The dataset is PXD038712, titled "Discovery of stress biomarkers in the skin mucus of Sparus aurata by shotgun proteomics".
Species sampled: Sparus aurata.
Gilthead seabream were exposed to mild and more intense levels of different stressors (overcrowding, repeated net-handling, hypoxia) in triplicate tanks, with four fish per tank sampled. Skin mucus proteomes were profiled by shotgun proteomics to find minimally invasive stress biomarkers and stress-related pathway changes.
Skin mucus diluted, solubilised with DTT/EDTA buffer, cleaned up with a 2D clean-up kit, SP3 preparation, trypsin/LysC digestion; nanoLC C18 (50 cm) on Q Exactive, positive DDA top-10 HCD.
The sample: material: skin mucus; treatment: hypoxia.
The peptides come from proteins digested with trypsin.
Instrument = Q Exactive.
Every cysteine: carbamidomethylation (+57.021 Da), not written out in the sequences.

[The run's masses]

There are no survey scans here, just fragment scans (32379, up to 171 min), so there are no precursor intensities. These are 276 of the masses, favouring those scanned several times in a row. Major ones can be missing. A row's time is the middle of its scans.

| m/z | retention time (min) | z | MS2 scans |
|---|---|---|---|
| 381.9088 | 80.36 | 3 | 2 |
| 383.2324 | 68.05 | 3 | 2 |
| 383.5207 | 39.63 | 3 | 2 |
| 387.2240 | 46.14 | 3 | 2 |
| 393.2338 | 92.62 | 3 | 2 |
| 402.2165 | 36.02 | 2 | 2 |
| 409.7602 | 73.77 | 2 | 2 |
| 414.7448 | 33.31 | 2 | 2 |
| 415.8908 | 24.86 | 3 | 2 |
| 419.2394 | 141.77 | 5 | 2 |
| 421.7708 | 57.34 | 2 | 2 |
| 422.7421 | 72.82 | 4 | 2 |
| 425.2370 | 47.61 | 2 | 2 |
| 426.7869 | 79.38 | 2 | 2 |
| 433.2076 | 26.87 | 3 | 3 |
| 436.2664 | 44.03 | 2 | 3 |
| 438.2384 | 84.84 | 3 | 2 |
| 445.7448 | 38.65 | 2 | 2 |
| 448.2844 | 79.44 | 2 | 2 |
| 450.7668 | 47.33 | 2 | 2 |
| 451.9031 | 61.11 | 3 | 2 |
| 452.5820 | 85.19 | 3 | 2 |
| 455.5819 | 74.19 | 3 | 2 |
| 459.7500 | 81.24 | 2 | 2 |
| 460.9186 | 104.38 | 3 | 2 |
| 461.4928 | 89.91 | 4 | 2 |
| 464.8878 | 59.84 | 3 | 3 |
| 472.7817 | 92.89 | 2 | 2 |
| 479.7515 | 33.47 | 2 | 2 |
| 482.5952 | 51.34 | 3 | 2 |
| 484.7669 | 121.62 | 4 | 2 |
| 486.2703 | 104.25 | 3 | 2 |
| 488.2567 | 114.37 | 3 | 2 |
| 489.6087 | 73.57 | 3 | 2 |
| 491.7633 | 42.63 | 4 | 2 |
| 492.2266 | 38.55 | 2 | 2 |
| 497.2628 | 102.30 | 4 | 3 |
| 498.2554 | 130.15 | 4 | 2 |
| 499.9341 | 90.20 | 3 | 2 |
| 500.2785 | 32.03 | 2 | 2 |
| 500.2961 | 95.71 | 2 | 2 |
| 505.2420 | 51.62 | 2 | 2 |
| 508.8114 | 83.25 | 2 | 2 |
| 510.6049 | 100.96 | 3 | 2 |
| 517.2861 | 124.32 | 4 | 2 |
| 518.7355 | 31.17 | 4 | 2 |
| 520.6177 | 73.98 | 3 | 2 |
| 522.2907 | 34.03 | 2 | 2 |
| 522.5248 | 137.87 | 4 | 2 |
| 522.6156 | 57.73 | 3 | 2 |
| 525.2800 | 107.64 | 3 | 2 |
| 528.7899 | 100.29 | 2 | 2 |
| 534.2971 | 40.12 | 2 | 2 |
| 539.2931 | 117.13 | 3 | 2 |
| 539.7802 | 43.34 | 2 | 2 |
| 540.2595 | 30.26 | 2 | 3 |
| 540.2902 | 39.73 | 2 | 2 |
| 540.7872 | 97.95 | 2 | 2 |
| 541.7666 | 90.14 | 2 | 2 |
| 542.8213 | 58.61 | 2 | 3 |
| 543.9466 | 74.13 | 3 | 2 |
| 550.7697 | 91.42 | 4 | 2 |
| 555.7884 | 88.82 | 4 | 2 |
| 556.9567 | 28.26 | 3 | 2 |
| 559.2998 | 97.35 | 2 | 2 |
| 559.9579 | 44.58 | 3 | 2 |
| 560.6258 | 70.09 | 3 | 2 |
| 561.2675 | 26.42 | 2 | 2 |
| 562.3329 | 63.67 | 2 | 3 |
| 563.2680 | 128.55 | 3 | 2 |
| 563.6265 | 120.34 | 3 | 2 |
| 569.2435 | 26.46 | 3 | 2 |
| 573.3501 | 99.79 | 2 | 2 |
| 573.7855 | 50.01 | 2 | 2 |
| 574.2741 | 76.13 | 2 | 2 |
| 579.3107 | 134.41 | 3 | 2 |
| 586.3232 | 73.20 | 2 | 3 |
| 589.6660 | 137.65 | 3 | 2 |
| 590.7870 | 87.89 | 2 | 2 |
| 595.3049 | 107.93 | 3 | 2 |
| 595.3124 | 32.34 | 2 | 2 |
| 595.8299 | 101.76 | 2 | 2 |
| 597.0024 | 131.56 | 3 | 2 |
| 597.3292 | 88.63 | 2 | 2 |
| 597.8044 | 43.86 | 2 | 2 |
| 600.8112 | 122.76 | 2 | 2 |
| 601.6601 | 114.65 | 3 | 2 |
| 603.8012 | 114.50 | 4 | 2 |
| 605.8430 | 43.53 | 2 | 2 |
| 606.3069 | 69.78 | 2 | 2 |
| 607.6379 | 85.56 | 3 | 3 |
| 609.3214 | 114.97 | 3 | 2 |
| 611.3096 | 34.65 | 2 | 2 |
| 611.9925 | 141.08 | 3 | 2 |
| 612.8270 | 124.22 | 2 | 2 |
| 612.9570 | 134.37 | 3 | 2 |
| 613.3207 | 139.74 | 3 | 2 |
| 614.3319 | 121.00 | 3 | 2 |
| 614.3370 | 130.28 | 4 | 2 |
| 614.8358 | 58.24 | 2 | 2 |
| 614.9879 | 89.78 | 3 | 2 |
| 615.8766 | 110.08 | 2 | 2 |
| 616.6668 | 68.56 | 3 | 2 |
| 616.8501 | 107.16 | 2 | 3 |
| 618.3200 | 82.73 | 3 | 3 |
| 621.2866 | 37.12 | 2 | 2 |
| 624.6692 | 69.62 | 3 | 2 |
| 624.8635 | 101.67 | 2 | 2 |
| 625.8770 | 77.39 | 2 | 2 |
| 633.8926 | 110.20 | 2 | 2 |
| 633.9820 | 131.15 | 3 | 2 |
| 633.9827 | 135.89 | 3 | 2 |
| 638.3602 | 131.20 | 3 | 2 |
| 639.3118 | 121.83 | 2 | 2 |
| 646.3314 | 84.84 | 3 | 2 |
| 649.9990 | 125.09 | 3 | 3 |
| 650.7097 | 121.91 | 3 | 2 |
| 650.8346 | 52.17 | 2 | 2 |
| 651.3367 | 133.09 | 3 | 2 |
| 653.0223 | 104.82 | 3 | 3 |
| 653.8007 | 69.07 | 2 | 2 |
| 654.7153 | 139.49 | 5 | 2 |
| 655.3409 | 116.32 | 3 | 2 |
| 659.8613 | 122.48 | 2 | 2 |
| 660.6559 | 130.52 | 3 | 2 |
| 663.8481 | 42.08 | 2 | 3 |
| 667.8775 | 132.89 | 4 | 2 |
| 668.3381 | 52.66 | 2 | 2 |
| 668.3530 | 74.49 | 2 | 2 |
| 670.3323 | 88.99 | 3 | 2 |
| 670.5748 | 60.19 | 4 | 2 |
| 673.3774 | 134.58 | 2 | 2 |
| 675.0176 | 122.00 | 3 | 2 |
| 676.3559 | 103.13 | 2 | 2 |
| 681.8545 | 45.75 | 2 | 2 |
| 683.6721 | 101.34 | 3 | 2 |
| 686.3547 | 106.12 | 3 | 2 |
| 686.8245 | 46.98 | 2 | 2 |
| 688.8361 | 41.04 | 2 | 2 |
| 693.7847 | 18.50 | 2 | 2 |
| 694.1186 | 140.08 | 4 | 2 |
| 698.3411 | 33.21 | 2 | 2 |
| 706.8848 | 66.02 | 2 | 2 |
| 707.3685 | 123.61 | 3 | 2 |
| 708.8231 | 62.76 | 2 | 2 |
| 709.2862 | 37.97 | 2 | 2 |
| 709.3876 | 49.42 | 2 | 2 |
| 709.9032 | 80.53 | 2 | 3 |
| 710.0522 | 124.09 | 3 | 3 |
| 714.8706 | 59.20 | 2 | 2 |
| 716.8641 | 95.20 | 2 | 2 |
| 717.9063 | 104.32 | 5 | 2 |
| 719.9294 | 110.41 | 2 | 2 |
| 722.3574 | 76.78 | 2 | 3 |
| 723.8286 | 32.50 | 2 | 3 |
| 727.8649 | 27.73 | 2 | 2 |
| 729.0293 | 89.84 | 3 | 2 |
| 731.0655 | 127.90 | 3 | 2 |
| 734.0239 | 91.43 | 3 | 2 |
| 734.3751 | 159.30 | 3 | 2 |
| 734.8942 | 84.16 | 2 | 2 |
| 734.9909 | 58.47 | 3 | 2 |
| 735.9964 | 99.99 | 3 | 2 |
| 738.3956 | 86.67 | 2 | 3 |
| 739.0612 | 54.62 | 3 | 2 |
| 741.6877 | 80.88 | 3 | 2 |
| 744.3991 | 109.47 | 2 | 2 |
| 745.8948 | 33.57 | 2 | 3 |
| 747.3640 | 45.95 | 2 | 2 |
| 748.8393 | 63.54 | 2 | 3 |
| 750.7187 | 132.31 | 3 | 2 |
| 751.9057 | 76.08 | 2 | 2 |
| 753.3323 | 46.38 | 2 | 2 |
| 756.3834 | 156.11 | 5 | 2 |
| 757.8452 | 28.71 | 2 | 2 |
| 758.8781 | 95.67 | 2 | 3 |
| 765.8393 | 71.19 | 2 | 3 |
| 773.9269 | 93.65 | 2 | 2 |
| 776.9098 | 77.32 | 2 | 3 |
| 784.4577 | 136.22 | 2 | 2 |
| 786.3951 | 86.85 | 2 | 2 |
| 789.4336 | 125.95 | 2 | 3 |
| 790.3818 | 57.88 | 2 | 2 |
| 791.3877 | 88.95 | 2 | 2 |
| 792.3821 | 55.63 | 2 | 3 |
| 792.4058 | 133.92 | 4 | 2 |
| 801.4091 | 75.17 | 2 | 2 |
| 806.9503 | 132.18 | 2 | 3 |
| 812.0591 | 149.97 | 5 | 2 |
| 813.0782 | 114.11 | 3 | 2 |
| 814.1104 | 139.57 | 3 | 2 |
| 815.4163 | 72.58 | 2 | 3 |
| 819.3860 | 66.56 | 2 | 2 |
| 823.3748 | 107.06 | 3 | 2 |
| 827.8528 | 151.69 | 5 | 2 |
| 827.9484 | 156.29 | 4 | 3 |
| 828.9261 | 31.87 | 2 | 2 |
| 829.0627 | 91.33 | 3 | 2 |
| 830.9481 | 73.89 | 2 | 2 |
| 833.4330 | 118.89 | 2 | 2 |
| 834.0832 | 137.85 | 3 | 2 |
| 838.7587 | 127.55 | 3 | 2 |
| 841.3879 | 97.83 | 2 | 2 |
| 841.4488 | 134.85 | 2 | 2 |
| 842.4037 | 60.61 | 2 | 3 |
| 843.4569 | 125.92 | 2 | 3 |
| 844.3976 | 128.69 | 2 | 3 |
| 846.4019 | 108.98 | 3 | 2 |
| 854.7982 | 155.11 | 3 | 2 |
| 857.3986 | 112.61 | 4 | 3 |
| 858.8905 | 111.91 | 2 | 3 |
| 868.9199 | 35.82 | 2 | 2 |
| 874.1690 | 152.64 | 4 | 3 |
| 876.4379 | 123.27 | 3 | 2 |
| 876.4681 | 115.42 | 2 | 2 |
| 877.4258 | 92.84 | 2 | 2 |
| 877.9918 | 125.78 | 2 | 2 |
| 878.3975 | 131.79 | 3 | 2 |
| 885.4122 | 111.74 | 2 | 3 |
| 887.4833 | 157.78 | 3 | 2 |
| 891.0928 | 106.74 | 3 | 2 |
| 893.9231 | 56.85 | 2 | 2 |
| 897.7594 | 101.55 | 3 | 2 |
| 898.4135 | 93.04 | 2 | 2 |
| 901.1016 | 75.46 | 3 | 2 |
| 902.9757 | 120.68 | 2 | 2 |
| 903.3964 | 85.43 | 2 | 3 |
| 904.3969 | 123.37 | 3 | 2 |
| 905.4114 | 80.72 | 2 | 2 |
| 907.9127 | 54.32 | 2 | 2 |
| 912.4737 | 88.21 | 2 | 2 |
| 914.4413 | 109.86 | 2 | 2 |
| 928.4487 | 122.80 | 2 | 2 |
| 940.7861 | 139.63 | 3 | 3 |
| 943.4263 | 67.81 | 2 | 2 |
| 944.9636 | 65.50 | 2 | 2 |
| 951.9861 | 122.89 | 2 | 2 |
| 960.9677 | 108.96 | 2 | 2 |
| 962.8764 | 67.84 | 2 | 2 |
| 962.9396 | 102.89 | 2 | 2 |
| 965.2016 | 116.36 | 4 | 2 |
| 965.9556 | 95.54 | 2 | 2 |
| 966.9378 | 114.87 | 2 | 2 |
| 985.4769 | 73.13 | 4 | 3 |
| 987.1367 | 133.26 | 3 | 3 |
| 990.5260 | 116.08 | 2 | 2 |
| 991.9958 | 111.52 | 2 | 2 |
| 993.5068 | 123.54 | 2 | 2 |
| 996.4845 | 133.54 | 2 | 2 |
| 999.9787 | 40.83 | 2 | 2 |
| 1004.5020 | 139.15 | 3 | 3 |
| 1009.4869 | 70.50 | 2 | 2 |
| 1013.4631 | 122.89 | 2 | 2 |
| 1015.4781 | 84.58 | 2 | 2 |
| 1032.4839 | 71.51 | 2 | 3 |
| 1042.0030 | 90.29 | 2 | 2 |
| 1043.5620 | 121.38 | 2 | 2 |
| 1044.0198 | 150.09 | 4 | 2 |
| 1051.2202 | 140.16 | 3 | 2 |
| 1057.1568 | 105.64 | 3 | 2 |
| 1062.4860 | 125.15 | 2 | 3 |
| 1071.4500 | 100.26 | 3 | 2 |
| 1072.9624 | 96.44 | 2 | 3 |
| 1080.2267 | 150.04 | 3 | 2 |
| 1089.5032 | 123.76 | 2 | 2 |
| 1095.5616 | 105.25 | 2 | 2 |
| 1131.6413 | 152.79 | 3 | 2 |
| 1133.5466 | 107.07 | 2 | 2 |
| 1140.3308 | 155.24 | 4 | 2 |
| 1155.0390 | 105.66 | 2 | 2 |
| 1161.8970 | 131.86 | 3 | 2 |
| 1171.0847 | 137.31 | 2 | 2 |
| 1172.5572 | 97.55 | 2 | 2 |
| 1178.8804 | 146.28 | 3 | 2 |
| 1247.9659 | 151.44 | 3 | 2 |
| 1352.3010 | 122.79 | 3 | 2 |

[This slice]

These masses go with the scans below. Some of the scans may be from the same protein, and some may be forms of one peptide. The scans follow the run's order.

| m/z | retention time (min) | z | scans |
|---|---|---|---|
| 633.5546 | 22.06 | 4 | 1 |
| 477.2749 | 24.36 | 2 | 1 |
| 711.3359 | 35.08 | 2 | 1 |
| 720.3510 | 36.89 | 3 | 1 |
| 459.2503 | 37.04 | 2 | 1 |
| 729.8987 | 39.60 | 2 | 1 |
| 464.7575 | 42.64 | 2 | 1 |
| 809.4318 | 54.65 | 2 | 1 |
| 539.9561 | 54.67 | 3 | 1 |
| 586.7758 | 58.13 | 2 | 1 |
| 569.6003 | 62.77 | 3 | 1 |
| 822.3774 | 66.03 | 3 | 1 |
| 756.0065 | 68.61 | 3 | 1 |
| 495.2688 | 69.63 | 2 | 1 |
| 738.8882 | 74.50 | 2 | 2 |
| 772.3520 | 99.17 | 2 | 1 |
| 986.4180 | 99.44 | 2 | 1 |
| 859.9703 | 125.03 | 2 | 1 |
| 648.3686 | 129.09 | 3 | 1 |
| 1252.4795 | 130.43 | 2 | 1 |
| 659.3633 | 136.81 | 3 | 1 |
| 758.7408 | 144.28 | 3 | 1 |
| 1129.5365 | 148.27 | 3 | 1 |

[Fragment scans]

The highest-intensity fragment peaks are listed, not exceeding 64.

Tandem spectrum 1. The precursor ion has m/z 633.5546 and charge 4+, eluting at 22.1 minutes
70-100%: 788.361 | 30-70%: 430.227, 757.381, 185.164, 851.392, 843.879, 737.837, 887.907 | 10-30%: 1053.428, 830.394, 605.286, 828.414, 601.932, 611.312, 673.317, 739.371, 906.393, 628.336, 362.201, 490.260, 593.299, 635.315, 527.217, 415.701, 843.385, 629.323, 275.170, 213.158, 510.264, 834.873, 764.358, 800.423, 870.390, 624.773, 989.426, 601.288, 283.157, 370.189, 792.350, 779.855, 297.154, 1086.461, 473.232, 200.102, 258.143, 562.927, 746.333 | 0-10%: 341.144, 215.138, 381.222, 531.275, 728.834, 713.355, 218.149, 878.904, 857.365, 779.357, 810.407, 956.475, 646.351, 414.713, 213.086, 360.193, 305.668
Annotated peaks:
y2 +AK 218.149
y3 +G 275.170
y4 +S 362.201
y5 +Q 490.260
y6 +D 605.286
y8 +PQ 830.394
y8^2 415.701
y12^2 673.317
y13^2 +E 737.837
y14^2 +T 788.361
y16^2 +AQ 887.907
y21^4 601.288
b5 629.323
b6 +Q 757.381
b7 +A 828.414
b7^2 414.713
b8 +Q 956.475
y3-NH3 258.143
y5-NH3 473.232
y13-H2O^2 728.834
y14-H2O^2 779.357
y14-NH3^2 779.855
y15-H2O^2 843.385
y15-NH3^2 843.879
y16-H2O^2 878.904
b3-H2O 381.222
b4-H2O 510.264
b5-H2O 611.312
b6-H2O 739.371
b6-H2O^2 370.189
b7-H2O 810.407
b12-H2O^2 713.355
a2 215.138
a7 800.423
internal QA 200.102
internal PQD 341.144
Ranking:
#1 ELRETQAQTETREEPQDQSGAK, 0.99
From: a variant or close relative of Translocated promoter region, nuclear basket protein (TPR, A0A671VJL2)

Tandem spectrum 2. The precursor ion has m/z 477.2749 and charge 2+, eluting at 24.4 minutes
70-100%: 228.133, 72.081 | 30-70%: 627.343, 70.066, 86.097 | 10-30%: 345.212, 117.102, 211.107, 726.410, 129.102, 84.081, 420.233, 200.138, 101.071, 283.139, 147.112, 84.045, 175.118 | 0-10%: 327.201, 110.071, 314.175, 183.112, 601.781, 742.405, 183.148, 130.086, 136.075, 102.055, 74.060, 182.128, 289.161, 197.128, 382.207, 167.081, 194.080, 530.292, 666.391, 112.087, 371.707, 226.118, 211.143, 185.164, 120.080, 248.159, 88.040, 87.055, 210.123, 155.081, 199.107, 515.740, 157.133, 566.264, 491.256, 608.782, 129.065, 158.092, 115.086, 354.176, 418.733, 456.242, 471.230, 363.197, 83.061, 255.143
Annotated peaks:
y1 +K 147.112
y2 +T 248.159
y3 +P 345.212
y5 +GQ 530.292
y6 +P 627.343
y6^2 314.175
y7 +V 726.410
b2 +VQ 228.133
b3 +V 327.201
y1-H2O 129.102
y1-NH3 130.086
y4-NH3 456.242
y8-H2O^2 418.733
b2-H2O 210.123
b2-NH3 211.107
a2 200.138
internal PG 155.081
internal VP 197.128
internal PT 199.107
internal QP 226.118
internal PGQ 283.139
internal QVPG 382.207
imm(P) 70.066
imm(V) 72.081
imm(T) 74.060
imm(Q-NH3) 84.045
imm(K-NH3) 84.081
imm(Q) 101.071
Ranking:
#1 VQVPGQPTK, 0.99
From: Tubulin folding cofactor B (TBCB, A0A671VWR8)

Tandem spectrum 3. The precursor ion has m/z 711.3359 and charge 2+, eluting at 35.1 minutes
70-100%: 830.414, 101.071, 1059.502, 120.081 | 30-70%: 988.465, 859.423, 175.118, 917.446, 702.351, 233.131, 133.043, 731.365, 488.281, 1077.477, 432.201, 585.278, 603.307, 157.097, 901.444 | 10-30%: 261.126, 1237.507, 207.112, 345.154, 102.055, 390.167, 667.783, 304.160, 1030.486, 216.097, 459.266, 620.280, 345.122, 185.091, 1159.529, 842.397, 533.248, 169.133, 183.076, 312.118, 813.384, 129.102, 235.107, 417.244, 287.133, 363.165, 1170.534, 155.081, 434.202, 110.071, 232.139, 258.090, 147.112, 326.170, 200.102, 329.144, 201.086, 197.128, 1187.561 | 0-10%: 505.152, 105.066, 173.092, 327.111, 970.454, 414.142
Annotated peaks:
y1 +R 175.118
y2 +E 304.160
y3 +L 417.244
y4 +A 488.281
y5 +D 603.307
y6 +Q 731.365
y7 +Q 859.423
y8 +E 988.465
y9 +A 1059.502
y10 +Q 1187.561
b2 +FS 235.107
b3 +Q 363.165
b4 +A 434.202
y2-NH3 287.133
y7-NH3 842.397
y8-H2O 970.454
y10-NH3 1170.534
y10-H2O^2 585.278
b3-H2O 345.154
a2 207.112
internal AE-CO 173.092
internal AE-H2O 183.076
internal QA 200.102
internal AE 201.086
internal SQ 216.097
internal QAE 329.144
imm(Q) 101.071
imm(E) 102.055
imm(F) 120.081
Ranking:
#1 FSQAEQQDALER, 0.99
From: Translocated promoter region, nuclear basket protein (TPR, A0A671VJL2)
Probable co-eluting peptide: SPCCSPLSTPCR (2+), giving b2 185.091, b3 345.122, y3 432.201, b4 505.152, y4 533.248, y5 620.280, y7 830.414, y8 917.446, y9 1077.477, y10 1237.507

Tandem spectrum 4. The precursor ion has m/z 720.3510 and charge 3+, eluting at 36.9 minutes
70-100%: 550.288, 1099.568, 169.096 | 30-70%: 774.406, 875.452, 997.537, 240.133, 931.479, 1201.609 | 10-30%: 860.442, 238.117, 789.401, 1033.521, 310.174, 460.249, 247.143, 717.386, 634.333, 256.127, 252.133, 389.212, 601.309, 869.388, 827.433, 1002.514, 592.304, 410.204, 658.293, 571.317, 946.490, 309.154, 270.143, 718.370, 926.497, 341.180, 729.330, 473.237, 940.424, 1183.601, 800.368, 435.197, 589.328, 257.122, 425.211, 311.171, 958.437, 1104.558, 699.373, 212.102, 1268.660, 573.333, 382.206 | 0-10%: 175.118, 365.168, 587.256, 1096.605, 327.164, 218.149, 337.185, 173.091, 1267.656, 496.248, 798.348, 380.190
Annotated peaks:
y2 +AK 218.149
y4 +GN 389.212
y5 +A 460.249
y6 +I 573.333
y8 +GS 717.386
y9 +G 774.406
y10 +T 875.452
y11 +A 946.490
y12 +S 1033.521
y13 +A 1104.558
y14 +P 1201.609
y14^2 601.309
b5 587.256
b6 +A 658.293
b7 +A 729.330
b8 +A 800.368
b10 +SA 958.437
y8-H2O 699.373
y14-H2O 1183.601
y14-H2O^2 592.304
b9-H2O 869.388
b10-H2O 940.424
internal SAP-H2O 238.117
internal APA 240.133
internal SAP 256.127
internal ASAP 327.164
Ranking:
#1 MAQQQAAASAPASATGGSIAGNAK, 0.90
From: TBL1X/Y related 1 (tbl1xr1a, A0A671UYE8)

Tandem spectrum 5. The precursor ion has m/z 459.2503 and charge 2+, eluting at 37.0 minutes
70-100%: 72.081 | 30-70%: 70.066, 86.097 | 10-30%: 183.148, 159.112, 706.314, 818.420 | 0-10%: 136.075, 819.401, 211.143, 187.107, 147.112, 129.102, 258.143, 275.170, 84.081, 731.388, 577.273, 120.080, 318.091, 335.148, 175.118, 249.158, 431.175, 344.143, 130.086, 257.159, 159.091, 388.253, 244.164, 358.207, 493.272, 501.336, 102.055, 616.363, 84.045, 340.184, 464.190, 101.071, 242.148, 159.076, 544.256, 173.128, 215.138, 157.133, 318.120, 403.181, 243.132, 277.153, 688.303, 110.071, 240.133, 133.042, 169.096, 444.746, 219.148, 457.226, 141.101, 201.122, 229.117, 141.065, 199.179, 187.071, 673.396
Annotated peaks:
y1 +K 147.112
y2 +Q 275.170
y3 +L 388.253
y4 +L 501.336
y5 +D 616.363
y6 +D 731.388
y7 +S 818.420
b2 +VS 187.107
y1-H2O 129.102
y1-NH3 130.086
y2-H2O 257.159
y2-NH3 258.143
b2-H2O 169.096
a2 159.112
internal DL-CO 201.122
internal DL 229.117
internal LQ 242.148
internal SDD 318.091
internal DDL 344.143
internal SDDL 431.175
internal DDLL 457.226
imm(V) 72.081
imm(Q-NH3) 84.045
imm(K-NH3) 84.081
imm(L/I) 86.097
imm(Q) 101.071
Ranking:
#1 VSDDLLQK, 0.99
From: 26S proteasome non-ATPase regulatory subunit 3 (PSMD3, A0A671WHM3)

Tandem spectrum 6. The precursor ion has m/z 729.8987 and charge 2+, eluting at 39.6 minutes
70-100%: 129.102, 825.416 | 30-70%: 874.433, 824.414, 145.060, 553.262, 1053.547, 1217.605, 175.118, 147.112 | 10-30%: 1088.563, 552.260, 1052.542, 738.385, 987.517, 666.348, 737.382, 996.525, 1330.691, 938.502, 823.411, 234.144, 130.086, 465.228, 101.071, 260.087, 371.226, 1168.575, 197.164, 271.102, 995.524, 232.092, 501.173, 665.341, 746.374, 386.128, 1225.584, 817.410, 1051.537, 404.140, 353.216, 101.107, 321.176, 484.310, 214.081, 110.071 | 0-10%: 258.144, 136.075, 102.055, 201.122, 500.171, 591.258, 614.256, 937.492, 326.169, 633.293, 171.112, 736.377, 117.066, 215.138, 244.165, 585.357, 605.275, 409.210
Annotated peaks:
y1 +R 175.118
y5 633.293
y6 +L 746.374
y7 +A 817.410
y7^2 409.210
y8 +G 874.433
y9 +I 987.517
y10 +T 1088.563
y11 +E 1217.605
y12 +I 1330.691
b3 +KIE 371.226
b5 +TI 585.357
b3-H2O 353.216
a1 101.107
imm(Q) 101.071
imm(E) 102.055
Ranking:
#1 KIETIGALQESNR, 0.99
From: Translocated promoter region, nuclear basket protein (TPR, A0A671VJL2)

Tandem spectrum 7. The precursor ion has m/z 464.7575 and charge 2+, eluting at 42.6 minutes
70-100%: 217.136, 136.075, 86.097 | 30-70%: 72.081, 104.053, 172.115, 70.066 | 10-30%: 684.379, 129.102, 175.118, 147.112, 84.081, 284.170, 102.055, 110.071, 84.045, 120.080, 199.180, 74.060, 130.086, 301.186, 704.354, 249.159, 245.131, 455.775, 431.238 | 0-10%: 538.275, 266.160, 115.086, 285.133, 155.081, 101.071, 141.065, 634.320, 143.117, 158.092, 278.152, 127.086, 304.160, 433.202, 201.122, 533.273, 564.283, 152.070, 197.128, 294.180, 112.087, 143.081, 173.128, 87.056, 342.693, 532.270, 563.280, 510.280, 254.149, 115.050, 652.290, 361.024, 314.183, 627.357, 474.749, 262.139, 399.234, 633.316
Annotated peaks:
y1 +K 147.112
y2 +H 284.170
y3 +F 431.238
y5 +PV 627.357
y5^2 314.183
y6 +G 684.379
y6^2 342.693
y7^2 +I 399.234
b2 +MI 245.131
y1-H2O 129.102
y1-NH3 130.086
y2-H2O 266.160
a2 217.136
internal GP-CO 127.086
internal GP 155.081
internal PV 197.128
internal GPV 254.149
internal FH 285.133
imm(P) 70.066
imm(V) 72.081
imm(K-NH3) 84.081
imm(L/I) 86.097
imm(M) 104.053
imm(H) 110.071
imm(F) 120.080
Ranking:
#1 MIGPVFHK, 0.99
From: Thioredoxin (txnb, A0A671UH17)

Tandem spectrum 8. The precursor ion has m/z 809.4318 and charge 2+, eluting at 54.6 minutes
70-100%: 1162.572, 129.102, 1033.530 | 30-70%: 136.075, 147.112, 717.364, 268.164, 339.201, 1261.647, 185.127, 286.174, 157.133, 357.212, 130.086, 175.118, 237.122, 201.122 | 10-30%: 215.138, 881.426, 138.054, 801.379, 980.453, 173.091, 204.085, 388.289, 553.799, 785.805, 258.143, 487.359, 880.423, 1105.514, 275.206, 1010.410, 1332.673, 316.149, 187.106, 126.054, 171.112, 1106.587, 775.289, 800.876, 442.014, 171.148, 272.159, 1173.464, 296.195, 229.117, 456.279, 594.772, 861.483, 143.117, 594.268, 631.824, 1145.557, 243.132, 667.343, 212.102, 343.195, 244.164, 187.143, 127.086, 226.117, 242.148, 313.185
Annotated peaks:
y1 +K 147.112
y2 +K 275.206
y3 +L 388.289
y4 +V 487.359
y7 +CDV 861.483
y9 +GD 1033.530
y10 +E 1162.572
y11 +V 1261.647
y12 +A 1332.673
y13^2 +T 717.364
b2 +AL 185.127
b3 +T 286.174
b4 +A 357.212
b5 +V 456.279
y1-H2O 129.102
y1-NH3 130.086
b3-H2O 268.164
b4-H2O 339.201
a2 157.133
internal AV-CO 143.117
internal AV 171.112
internal TA 173.091
internal LT-CO 187.143
internal VE-CO 201.122
internal LT 215.138
internal VE 229.117
internal TAV 272.159
Ranking:
#1 ALTAVEGDCDVVLKK, 0.99
From: Alpha-2-HS-glycoprotein 2 (LOC115571884, A0A671UQD9)

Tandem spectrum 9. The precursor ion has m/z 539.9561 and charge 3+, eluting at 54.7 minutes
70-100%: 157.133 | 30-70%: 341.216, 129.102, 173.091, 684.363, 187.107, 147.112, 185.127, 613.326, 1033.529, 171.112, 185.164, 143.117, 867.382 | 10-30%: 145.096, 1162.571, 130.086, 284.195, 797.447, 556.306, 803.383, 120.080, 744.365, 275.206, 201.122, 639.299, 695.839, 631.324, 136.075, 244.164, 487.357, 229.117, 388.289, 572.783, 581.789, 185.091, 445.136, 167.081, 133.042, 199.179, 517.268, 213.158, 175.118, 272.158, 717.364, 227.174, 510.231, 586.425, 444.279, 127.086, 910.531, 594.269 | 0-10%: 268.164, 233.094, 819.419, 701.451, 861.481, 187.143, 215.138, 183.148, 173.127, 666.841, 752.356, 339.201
Same neutral mass as scan 8, in a different charge state and at about the same time. Shared peaks include that scan's y1, y2, y3, y4, y7, y9, y10 and y13^2.
Annotated peaks:
y1 +K 147.112
y2 +K 275.206
y3 +L 388.289
y4 +V 487.357
y5 +V 586.425
y6 +D 701.451
y7 +C 861.481
y9 +GD 1033.529
y9^2 517.268
y10 +E 1162.571
y10^2 581.789
y11^2 +V 631.324
y12^2 +A 666.841
y13^2 +T 717.364
b2 +AL 185.127
y1-H2O 129.102
y1-NH3 130.086
y10-H2O^2 572.783
b3-H2O 268.164
b4-H2O 339.201
a2 157.133
internal TAV 272.158
imm(C(cam)) 133.042
Ranking:
#1 ALTAVEGDCDVVLKK, 0.99
From: Alpha-2-HS-glycoprotein 2 (LOC115571884, A0A671UQD9)

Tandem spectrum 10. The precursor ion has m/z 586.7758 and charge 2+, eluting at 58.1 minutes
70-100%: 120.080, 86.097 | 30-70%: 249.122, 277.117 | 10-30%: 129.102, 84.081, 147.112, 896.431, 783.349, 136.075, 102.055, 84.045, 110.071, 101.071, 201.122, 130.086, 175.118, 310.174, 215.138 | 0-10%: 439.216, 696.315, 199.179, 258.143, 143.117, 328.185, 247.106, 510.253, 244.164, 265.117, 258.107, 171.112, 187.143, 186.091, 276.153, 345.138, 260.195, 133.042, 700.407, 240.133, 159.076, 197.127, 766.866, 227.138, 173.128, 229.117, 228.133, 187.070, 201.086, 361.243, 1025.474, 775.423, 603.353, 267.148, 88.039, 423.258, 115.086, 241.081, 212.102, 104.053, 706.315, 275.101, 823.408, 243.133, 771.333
Annotated peaks:
y1 +K 147.112
y2 +E 276.153
y3 +Y 439.216
y4 +A 510.253
y6 +GE 696.315
y7 +S 783.349
y8 +L 896.431
y9 +E 1025.474
b2 +FE 277.117
y1-H2O 129.102
y1-NH3 130.086
y2-H2O 258.143
a2 249.122
internal GE-CO 159.076
internal LS-CO 173.128
internal GE 187.070
internal EA 201.086
internal LS 201.122
internal EL-CO 215.138
internal EL 243.133
internal GEA 258.107
internal SGEA 345.138
imm(E-H2O) 84.045
imm(K-NH3) 84.081
imm(L/I) 86.097
imm(E) 102.055
imm(F) 120.080
imm(Y) 136.075
Ranking:
#1 FELSGEAYEK, 0.99
From: Tubulin folding cofactor B (TBCB, A0A671VWR8)

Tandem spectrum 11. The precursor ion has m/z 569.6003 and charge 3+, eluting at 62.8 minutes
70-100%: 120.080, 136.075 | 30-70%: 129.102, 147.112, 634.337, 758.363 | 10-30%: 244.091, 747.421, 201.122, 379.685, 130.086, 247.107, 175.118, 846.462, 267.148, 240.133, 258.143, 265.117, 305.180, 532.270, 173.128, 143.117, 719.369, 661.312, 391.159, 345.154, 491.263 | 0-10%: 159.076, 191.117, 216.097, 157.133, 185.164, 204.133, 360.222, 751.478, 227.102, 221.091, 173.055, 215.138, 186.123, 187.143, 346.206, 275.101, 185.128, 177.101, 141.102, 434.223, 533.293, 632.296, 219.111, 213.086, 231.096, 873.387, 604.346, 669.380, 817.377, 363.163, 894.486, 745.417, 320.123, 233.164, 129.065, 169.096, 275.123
Annotated peaks:
y1 +K 147.112
y3 +AQ 346.206
y5 +AD 532.270
y6 +E 661.312
y7 +P 758.363
y7^2 379.685
y8 +D 873.387
b2 +GT 159.076
b3 +V 258.143
y1-H2O 129.102
y1-NH3 130.086
b3-H2O 240.133
internal GFD 320.123
imm(F) 120.080
Ranking:
#1 GTVTEAAGFDPEADAQK, 0.99
From: Annexin (ANXA4, A0A671WMU2)
Probable co-eluting peptide: GDAFITVETGK (2+), giving b2 173.055, y2 204.133, b3 244.091, y3 305.180, b4 391.159, y4 434.223, y5 533.293, y6 634.337, y7 747.421, y8 894.486

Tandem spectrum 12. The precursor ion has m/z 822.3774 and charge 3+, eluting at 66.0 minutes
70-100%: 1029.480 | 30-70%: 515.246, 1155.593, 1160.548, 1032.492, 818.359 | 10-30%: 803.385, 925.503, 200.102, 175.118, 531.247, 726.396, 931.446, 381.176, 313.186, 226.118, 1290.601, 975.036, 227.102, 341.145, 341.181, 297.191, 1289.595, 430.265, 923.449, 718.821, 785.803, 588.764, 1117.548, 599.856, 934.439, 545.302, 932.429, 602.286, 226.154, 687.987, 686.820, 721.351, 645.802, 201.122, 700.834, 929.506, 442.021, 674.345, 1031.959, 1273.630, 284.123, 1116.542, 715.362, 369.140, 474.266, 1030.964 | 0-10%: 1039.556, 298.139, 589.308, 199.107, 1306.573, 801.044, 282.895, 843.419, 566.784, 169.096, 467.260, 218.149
Annotated peaks:
y2 +AK 218.149
y5 +ANA 474.266
y6 +A 545.302
y7 +E 674.345
y8 +E 803.385
y9 +E 932.429
y10 +P 1029.480
y10^2 515.246
y11^2 +M(ox) 588.764
b2 +PK 226.154
b3 +D 341.181
b7 721.351
b10^2 +PQD 531.247
b11 +V 1160.548
b12 +E 1289.595
b13^2 +M(ox) 718.821
y2-NH3 201.122
a3 313.186
prec-CH4SO^3 801.044
internal GPE 284.123
internal PQD 341.145
internal PGPE 381.176
b12 isotope 1290.601
Ranking:
#1 PKDPGPEPQDVEM(ox)PEEEAANAAK, 0.99
From: 26S proteasome non-ATPase regulatory subunit 3 (PSMD3, A0A671WHM3)

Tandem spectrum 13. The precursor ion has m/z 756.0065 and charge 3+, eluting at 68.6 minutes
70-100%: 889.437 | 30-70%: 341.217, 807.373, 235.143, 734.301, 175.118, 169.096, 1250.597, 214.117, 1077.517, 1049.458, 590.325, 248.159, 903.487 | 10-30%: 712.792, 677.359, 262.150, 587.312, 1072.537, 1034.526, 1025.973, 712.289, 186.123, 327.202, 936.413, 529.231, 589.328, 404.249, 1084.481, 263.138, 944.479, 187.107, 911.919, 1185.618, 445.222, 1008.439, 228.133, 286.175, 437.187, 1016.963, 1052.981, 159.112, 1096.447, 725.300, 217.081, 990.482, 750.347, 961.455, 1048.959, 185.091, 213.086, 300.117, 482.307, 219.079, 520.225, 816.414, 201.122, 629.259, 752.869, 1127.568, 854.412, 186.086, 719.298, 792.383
Annotated peaks:
y1 +R 175.118
y6 590.325
y7 +C 750.347
y8 +G 807.373
y9 +E 936.413
y10 +C 1096.447
Ranking:
#1 PKHEFEVAMTCEGCSGAVTR, 0.90
From: Copper transport protein ATOX1 (atox1, Q53HX5)
Probable co-eluting peptide: PASGRPM(ox)CPSMSTPDSWGVTK (3+), giving b2 169.096, y2 248.159, y4 404.249, y6 677.359, y7 792.383, y8 889.437, y9 990.482, y10 1077.517

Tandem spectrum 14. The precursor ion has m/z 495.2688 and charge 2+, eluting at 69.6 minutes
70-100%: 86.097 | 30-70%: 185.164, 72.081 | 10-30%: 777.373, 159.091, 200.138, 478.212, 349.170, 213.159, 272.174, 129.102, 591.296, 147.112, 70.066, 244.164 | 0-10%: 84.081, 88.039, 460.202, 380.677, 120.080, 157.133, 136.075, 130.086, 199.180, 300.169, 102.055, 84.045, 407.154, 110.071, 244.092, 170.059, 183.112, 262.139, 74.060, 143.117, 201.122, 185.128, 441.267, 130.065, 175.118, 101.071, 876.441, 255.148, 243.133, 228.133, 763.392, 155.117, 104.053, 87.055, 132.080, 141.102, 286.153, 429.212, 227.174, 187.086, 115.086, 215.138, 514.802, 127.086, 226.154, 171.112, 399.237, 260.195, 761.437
Annotated peaks:
y1 +K 147.112
y2 +D 262.139
y3 +S 349.170
y4 +E 478.212
y5 +I 591.296
y6 +W 777.373
y7 +V 876.441
b2 +LV 213.159
b3 +W 399.237
y1-H2O 129.102
y1-NH3 130.086
y4-H2O 460.202
y6-NH3^2 380.677
a2 185.164
internal IE-CO 215.138
internal IE 243.133
internal WI-CO 272.174
internal VW 286.153
internal WI 300.169
internal WIE 429.212
imm(V) 72.081
imm(E-H2O) 84.045
imm(K-NH3) 84.081
imm(L/I) 86.097
imm(D) 88.039
imm(E) 102.055
imm(W) 159.091
Ranking:
#1 LVWIESDK, 0.99
From: Copper transport protein ATOX1 (atox1, Q53HX5)

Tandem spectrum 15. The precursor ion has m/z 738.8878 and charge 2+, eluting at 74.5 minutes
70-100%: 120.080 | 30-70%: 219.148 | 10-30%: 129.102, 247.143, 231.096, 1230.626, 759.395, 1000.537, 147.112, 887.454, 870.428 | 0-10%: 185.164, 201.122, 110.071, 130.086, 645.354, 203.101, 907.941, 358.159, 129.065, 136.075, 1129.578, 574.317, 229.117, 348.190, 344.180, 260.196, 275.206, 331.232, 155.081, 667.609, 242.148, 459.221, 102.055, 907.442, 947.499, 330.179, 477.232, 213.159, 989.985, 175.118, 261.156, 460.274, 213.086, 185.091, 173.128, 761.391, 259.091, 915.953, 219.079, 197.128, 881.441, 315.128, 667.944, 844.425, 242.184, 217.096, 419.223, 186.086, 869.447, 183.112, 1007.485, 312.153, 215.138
Annotated peaks:
y1 +K 147.112
y2 +L 260.196
y3 +A 331.232
y4 +E 460.274
y5 +N 574.317
y6 +A 645.354
y7 +N 759.395
y8 +Q 887.454
y9 +L 1000.537
y10 +E 1129.578
y11 +T 1230.626
b2 +FV 247.143
b3 +T 348.190
b4 +E 477.232
y1-H2O 129.102
y1-NH3 130.086
y2-H2O 242.184
y8-H2O 869.447
y8-NH3 870.428
b3-H2O 330.179
b4-H2O 459.221
a2 219.148
internal VT-CO 173.128
internal VT-H2O 183.112
internal NA 186.086
internal VT 201.122
internal TE-CO 203.101
internal TE-H2O 213.086
internal TE 231.096
internal LQ 242.148
internal ANE 315.128
internal TEL 344.180
imm(E) 102.055
imm(F) 120.080
Ranking:
#1 FVTELQNANEALK, 0.99
From: Translocated promoter region, nuclear basket protein (TPR, A0A671VJL2)

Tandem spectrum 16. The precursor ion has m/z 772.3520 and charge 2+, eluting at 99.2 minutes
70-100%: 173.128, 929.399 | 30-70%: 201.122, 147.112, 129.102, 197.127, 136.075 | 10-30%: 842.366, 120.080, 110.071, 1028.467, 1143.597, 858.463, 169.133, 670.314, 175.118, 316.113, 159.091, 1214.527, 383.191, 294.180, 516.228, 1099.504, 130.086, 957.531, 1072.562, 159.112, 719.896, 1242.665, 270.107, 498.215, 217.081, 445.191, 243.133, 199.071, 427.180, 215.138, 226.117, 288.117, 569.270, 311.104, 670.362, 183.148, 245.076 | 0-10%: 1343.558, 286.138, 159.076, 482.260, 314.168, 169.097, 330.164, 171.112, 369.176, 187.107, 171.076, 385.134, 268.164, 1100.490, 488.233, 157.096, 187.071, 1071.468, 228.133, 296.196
Annotated peaks:
y1 +K 147.112
y2 +F 294.180
y5 +SGM 569.270
y6 +T 670.314
y8 +GD 842.366
y9 +S 929.399
y10 +V 1028.467
y11 +A 1099.504
y12 +D 1214.527
b2 +SL 201.122
b3 +E 330.164
b4 +D 445.191
b5 +A 516.228
y1-H2O 129.102
y1-NH3 130.086
b4-H2O 427.180
b5-H2O 498.215
a2 173.128
a5 488.233
internal DA-CO 159.076
internal VS-CO 159.112
internal VS-H2O 169.097
internal AV 171.112
internal DA 187.071
internal VS 187.107
internal DT-H2O 199.071
internal LE-CO 215.138
internal DT 217.081
internal LE 243.133
internal ED 245.076
internal DAV 286.138
internal EDA 316.113
imm(F) 120.080
Ranking:
#1 SLEDAVSGDTSGMFK, 0.99
From: Annexin (ANXA4, A0A671WMU2)

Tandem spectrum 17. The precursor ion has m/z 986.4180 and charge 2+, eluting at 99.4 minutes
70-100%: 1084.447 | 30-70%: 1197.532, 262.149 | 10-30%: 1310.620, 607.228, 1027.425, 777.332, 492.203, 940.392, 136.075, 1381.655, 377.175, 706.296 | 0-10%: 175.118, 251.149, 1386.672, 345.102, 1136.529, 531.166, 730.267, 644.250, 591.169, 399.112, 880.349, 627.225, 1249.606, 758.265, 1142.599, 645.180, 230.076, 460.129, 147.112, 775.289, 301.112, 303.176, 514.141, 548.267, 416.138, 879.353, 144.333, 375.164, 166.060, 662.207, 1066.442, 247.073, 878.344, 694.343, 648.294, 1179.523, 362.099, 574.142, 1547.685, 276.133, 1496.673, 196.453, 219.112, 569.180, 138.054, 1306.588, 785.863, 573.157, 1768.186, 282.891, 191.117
Annotated peaks:
y1 +R 175.118
y2 +S 262.149
y3 +D 377.175
y4 +D 492.203
y5 +D 607.228
y6 +V 706.296
y7 +A 777.332
y8 +Y 940.392
y9 +S 1027.425
y10 +G 1084.447
y11 +L 1197.532
y12 +L 1310.620
y13 +A 1381.655
y14 +D 1496.673
b2 +MD 247.073
b3 +D 362.099
b5 +ND 591.169
b6 +A 662.207
b7 +L 775.289
y10-H2O 1066.442
y11-H2O 1179.523
b5-H2O 573.157
b5-NH3 574.142
b6-NH3 645.180
b7-NH3 758.265
internal DN 230.076
internal NDA 301.112
internal DDN 345.102
internal DNDA 416.138
internal DDND 460.129
imm(Y) 136.075
Ranking:
#1 MDDNDALLGSYAVDDDSR, 0.99
From: Tubulin folding cofactor B (TBCB, A0A671VWR8)

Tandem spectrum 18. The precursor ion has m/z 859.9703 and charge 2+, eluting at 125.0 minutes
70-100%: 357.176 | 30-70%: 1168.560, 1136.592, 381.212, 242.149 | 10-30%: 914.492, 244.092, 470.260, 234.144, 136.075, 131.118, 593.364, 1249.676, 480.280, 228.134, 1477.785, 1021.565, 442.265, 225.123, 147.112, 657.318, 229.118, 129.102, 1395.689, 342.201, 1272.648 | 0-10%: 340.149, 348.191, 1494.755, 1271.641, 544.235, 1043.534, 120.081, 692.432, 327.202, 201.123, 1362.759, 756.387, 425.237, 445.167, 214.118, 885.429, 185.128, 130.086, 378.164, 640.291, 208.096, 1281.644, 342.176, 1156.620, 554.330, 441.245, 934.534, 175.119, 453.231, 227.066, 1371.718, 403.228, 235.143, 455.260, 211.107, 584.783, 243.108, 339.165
Annotated peaks:
y1 +K 147.112
y2 +S 234.144
y3 +F 381.212
y4 +V 480.280
y5 +L 593.364
y6 +V 692.432
y8 +NQ 934.534
y9 +S 1021.565
y10 +D 1136.592
y11 +I 1249.676
y12 +L 1362.759
y13 +D 1477.785
b2 +IQ 242.149
b3 +D 357.176
b4 +L 470.260
y1-H2O 129.102
y1-NH3 130.086
b2-NH3 225.123
b3-H2O 339.165
b3-NH3 340.149
b4-NH3 453.231
a4 442.265
internal DL-CO 201.123
internal QV 228.134
internal DL 229.118
internal NQ 243.108
internal QD 244.092
internal NQV 342.176
internal DLI 342.201
internal DSNQ 445.167
internal NQVL 455.260
imm(F) 120.081
Ranking:
#1 IQDLIDSNQVLVFSK, 0.99
From: thioredoxin-disulfide reductase (NADPH) (TXNRD3, A0A671V0E3)

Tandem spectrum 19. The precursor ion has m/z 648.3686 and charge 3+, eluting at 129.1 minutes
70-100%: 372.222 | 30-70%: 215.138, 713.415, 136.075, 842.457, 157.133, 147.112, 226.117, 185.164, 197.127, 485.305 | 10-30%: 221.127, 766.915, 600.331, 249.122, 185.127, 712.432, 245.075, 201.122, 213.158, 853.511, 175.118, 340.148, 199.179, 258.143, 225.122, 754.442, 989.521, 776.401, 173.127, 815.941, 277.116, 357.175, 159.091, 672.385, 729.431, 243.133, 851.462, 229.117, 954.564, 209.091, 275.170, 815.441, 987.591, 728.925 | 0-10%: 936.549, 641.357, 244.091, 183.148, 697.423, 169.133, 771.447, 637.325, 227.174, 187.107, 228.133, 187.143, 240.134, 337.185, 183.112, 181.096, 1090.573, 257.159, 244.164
Annotated peaks:
y1 +K 147.112
y2 +Q 275.170
y3 +P 372.222
y4 +L 485.305
y5 +D 600.331
y6 +I 713.415
y7 +E 842.457
y8 +F 989.521
y9 +T 1090.573
b2 +VL 213.158
b6 697.423
b7 +G 754.442
b8 +V 853.511
b9 +T 954.564
b12^2 +FEI 672.385
y2-H2O 257.159
y2-NH3 258.143
b9-H2O 936.549
a2 185.164
Ranking:
#1 VLNKLEGVTFEIDLPQK, 0.99
From: Copper transport protein ATOX1 (atox1, Q53HX5)

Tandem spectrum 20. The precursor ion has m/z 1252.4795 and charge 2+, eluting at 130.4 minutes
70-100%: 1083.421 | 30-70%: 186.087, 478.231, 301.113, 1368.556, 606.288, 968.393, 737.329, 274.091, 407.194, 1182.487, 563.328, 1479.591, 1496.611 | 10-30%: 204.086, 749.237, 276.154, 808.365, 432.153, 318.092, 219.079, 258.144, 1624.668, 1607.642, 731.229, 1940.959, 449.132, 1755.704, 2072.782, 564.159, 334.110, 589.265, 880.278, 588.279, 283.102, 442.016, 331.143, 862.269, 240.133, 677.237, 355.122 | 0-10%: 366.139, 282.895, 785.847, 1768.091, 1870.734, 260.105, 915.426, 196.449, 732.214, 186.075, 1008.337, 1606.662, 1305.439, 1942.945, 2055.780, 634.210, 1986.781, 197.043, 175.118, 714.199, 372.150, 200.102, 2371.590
Annotated peaks:
y2 +EK 276.154
y3 +M 407.194
y4 +A 478.231
y5 +Q 606.288
y6 +M 737.329
y7 +A 808.365
y8 +C 968.393
y9 +D 1083.421
y10 +V 1182.487
y12 +DA 1368.556
y13 +Q 1496.611
y14 +Q 1624.668
y15 +M 1755.704
y16 +D 1870.734
y18 +SD 2072.782
b2 +NA 186.087
b3 +D 301.113
b4 +M 432.153
b6 +SD 634.210
b7 +D 749.237
b8 +M 880.278
b9 +Q 1008.337
y2-H2O 258.144
y5-H2O 588.279
y5-NH3 589.265
y13-NH3 1479.591
y14-H2O 1606.662
y14-NH3 1607.642
y18-NH3 2055.780
b3-H2O 283.102
b7-H2O 731.229
b7-NH3 732.214
b8-H2O 862.269
b12-NH3 1305.439
internal QA 200.102
internal MS 219.079
internal MQ 260.105
internal SDD 318.092
internal AMQ 331.143
internal QQD 372.150
internal DMSD 449.132
Ranking:
#1 NADMSDDMQQDAVDCAMQAMEK, 0.99
From: a variant or close relative of Dynein light chain (dynll1, A0A671YLY3)

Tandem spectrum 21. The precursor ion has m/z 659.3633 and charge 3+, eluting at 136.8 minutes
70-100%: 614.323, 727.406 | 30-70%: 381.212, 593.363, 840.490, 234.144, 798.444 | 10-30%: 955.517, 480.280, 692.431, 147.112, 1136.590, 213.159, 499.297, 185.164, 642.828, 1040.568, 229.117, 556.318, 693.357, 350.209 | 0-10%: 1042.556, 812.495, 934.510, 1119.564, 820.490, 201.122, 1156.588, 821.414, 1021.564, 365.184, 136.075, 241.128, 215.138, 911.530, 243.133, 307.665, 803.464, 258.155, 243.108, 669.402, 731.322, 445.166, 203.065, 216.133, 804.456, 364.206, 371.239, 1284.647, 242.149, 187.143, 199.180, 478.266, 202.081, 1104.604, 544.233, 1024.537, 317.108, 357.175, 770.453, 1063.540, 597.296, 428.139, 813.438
Relative to scan 18, the neutral mass is about 257.14 Da heavier. Shared peaks include scan 18's y1, y2, y3, y4, y5, y6, y9 and y10. Moved by the same mass: that scan's b2 to 499.297 (b4 here), b3 to 614.323 (b5 here), b4 to 727.406 (b6 here).
Annotated peaks:
y1 +K 147.112
y2 +S 234.144
y3 +F 381.212
y4 +V 480.280
y5 +L 593.363
y6 +V 692.431
y7 +Q 820.490
y9 +SN 1021.564
y10 +D 1136.590
b2 +TR 258.155
b3 +I 371.239
b4 +Q 499.297
b5 +D 614.323
b5^2 307.665
b6 +L 727.406
b6^2 364.206
b7 +I 840.490
b8 +D 955.517
b8^2 478.266
b9 +S 1042.556
b10 +N 1156.588
b11 +Q 1284.647
b11^2 642.828
b14^2 +VLV 798.444
y2-H2O 216.133
y7-NH3 803.464
y10-NH3 1119.564
b2-NH3 241.128
b5-NH3 597.296
b9-H2O 1024.537
a7 812.495
internal VL-CO 185.164
internal DL-CO 201.122
internal SN 202.081
internal DS 203.065
internal VL 213.159
internal DL 229.117
internal IQ 242.149
internal NQ 243.108
internal DSN 317.108
internal IQD 357.175
internal DSNQ 445.166
Ranking:
#1 TRIQDLIDSNQVLVFSK, 0.99
From: thioredoxin-disulfide reductase (NADPH) (TXNRD3, A0A671V0E3)

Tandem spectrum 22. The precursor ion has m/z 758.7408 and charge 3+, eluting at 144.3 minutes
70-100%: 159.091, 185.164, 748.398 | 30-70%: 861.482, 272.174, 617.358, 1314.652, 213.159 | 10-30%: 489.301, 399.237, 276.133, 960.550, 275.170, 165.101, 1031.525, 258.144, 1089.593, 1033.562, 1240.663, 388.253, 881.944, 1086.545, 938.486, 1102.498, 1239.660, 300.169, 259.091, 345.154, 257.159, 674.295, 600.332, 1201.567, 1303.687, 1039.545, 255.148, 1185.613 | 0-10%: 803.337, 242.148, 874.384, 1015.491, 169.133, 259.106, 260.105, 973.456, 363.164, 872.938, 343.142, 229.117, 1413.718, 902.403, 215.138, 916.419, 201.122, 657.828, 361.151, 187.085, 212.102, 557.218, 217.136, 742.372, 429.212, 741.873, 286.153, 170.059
Annotated peaks:
y2 +QK 275.170
y3 +L 388.253
y4 +T 489.301
y5 +Q 617.358
y6 +M 748.398
y7 +L 861.482
y8 +V 960.550
y9 +E 1089.593
y11 +DV 1303.687
y15^2 881.944
y16^2 +I 938.486
y17^2 +W 1031.525
b2 +LV 213.159
b3 +W 399.237
b9 1086.545
b10 +V 1185.613
b11 +E 1314.652
b11^2 657.828
b12 +V 1413.718
y2-H2O 257.159
y2-NH3 258.144
y5-NH3 600.332
y15-H2O^2 872.938
a2 185.164
internal VE-CO 201.122
internal TL 215.138
internal VE 229.117
internal LQ 242.148
internal MQ 260.105
internal WI-CO 272.174
internal VW 286.153
internal WI 300.169
internal MQT-H2O 343.142
internal MQT 361.151
internal WIE 429.212
imm(W) 159.091
Ranking:
#1 LVWIESDKDVEVLMQTLQK, 0.99
From: Copper transport protein ATOX1 (atox1, Q53HX5)

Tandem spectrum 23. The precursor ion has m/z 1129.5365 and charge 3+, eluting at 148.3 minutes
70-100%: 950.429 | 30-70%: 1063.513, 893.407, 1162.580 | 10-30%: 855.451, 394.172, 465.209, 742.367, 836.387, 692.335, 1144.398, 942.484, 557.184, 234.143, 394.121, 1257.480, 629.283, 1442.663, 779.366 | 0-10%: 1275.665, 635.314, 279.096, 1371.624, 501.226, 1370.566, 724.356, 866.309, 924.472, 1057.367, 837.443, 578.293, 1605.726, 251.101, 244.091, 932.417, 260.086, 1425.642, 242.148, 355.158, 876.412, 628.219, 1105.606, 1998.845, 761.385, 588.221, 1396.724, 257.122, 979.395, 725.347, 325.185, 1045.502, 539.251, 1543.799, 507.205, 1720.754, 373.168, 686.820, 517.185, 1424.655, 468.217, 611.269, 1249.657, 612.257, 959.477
Annotated peaks:
y2 +SK 234.143
y3 +C 394.172
y4 +A 465.209
y5 +L 578.293
y6 +G 635.314
y7 +G 692.335
y8 +S 779.366
y9 +G 836.387
y10 +G 893.407
y11 +G 950.429
y12 +I 1063.513
y13 +V 1162.580
y14 +I 1275.665
b3 +DGS 260.086
b4 +L 373.168
b5 +Q 501.226
b6 +Q 629.283
b7 +L 742.367
b8 +L 855.451
b9 +S 942.484
b13 1371.624
b14 +A 1442.663
b15 +Y 1605.726
b16 +D 1720.754
b18 +YD 1998.845
y11-H2O 932.417
y12-H2O 1045.502
b4-H2O 355.158
b6-H2O 611.269
b6-NH3 612.257
b7-H2O 724.356
b7-NH3 725.347
b8-H2O 837.443
b9-H2O 924.472
b14-H2O 1424.655
b14-NH3 1425.642
internal LQ 242.148
internal EN 244.091
internal YD-CO 251.101
internal QQ 257.122
internal YD 279.096
internal DYD 394.121
internal DYDL 507.205
internal YDYD 557.184
Ranking:
#1 DGSLQQLLSGENEAYDYDLIVIGGGSGGLACSK, 0.99
From: thioredoxin-disulfide reductase (NADPH) (TXNRD3, A0A671V0E3)

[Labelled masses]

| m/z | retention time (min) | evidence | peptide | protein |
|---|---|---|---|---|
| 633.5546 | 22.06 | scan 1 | ELRETQAQTETREEPQDQSGAK | a variant or close relative of TPR |
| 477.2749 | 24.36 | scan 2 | VQVPGQPTK | TBCB |
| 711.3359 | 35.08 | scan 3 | FSQAEQQDALER | TPR |
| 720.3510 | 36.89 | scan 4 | MAQQQAAASAPASATGGSIAGNAK | tbl1xr1a |
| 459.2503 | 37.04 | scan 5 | VSDDLLQK | PSMD3 |
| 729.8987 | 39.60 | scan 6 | KIETIGALQESNR | TPR |
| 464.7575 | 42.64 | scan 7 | MIGPVFHK | txnb |
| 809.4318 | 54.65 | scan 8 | ALTAVEGDCDVVLKK | Alpha-2-HS-glycoprotein 2 (A0A671UQD9) |
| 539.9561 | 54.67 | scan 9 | ALTAVEGDCDVVLKK | Alpha-2-HS-glycoprotein 2 (A0A671UQD9) |
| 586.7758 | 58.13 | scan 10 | FELSGEAYEK | TBCB |
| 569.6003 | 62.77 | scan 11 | GTVTEAAGFDPEADAQK | ANXA4 |
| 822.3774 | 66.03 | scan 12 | PKDPGPEPQDVEM(ox)PEEEAANAAK | PSMD3 |
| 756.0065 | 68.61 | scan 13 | PKHEFEVAMTCEGCSGAVTR | atox1 |
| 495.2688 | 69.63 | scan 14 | LVWIESDK | atox1 |
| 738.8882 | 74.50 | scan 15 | FVTELQNANEALK | TPR |
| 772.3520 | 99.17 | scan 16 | SLEDAVSGDTSGMFK | ANXA4 |
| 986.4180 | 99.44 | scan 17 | MDDNDALLGSYAVDDDSR | TBCB |
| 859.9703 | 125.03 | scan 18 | IQDLIDSNQVLVFSK | TXNRD3 |
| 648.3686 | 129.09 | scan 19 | VLNKLEGVTFEIDLPQK | atox1 |
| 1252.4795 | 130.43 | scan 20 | NADMSDDMQQDAVDCAMQAMEK | a variant or close relative of dynll1 |
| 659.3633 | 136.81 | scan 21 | TRIQDLIDSNQVLVFSK | TXNRD3 |
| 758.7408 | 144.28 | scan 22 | LVWIESDKDVEVLMQTLQK | atox1 |
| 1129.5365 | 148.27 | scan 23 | DGSLQQLLSGENEAYDYDLIVIGGGSGGLACSK | TXNRD3 |

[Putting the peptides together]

- Scans 1, 3, 6 and 15: 4 peptides of Translocated promoter region, nuclear basket protein (TPR, A0A671VJL2) or of its close relatives.
- Scans 2, 10 and 17: 3 peptides of Tubulin folding cofactor B (TBCB, A0A671VWR8). These scans cover residues 65-82, 105-114 and 165-173 of its 242 residues.
- Scans 5 and 12: 2 peptides of 26S proteasome non-ATPase regulatory subunit 3 (PSMD3, A0A671WHM3). These scans cover residues 24-46 and 172-179 of its 519 residues.
- Scans 11 and 16: 2 peptides of Annexin (ANXA4, A0A671WMU2). These scans cover residues 28-44 and 157-171 of its 336 residues.
- Scans 13, 14, 19 and 22: 4 peptides of Copper transport protein ATOX1 (atox1, Q53HX5). These scans cover residues 2-57 of its 68 residues.
- Scans 18, 21 and 23: 3 peptides of thioredoxin-disulfide reductase (NADPH) (TXNRD3, A0A671V0E3). These scans cover residues 15-31 and 100-132 of its 602 residues.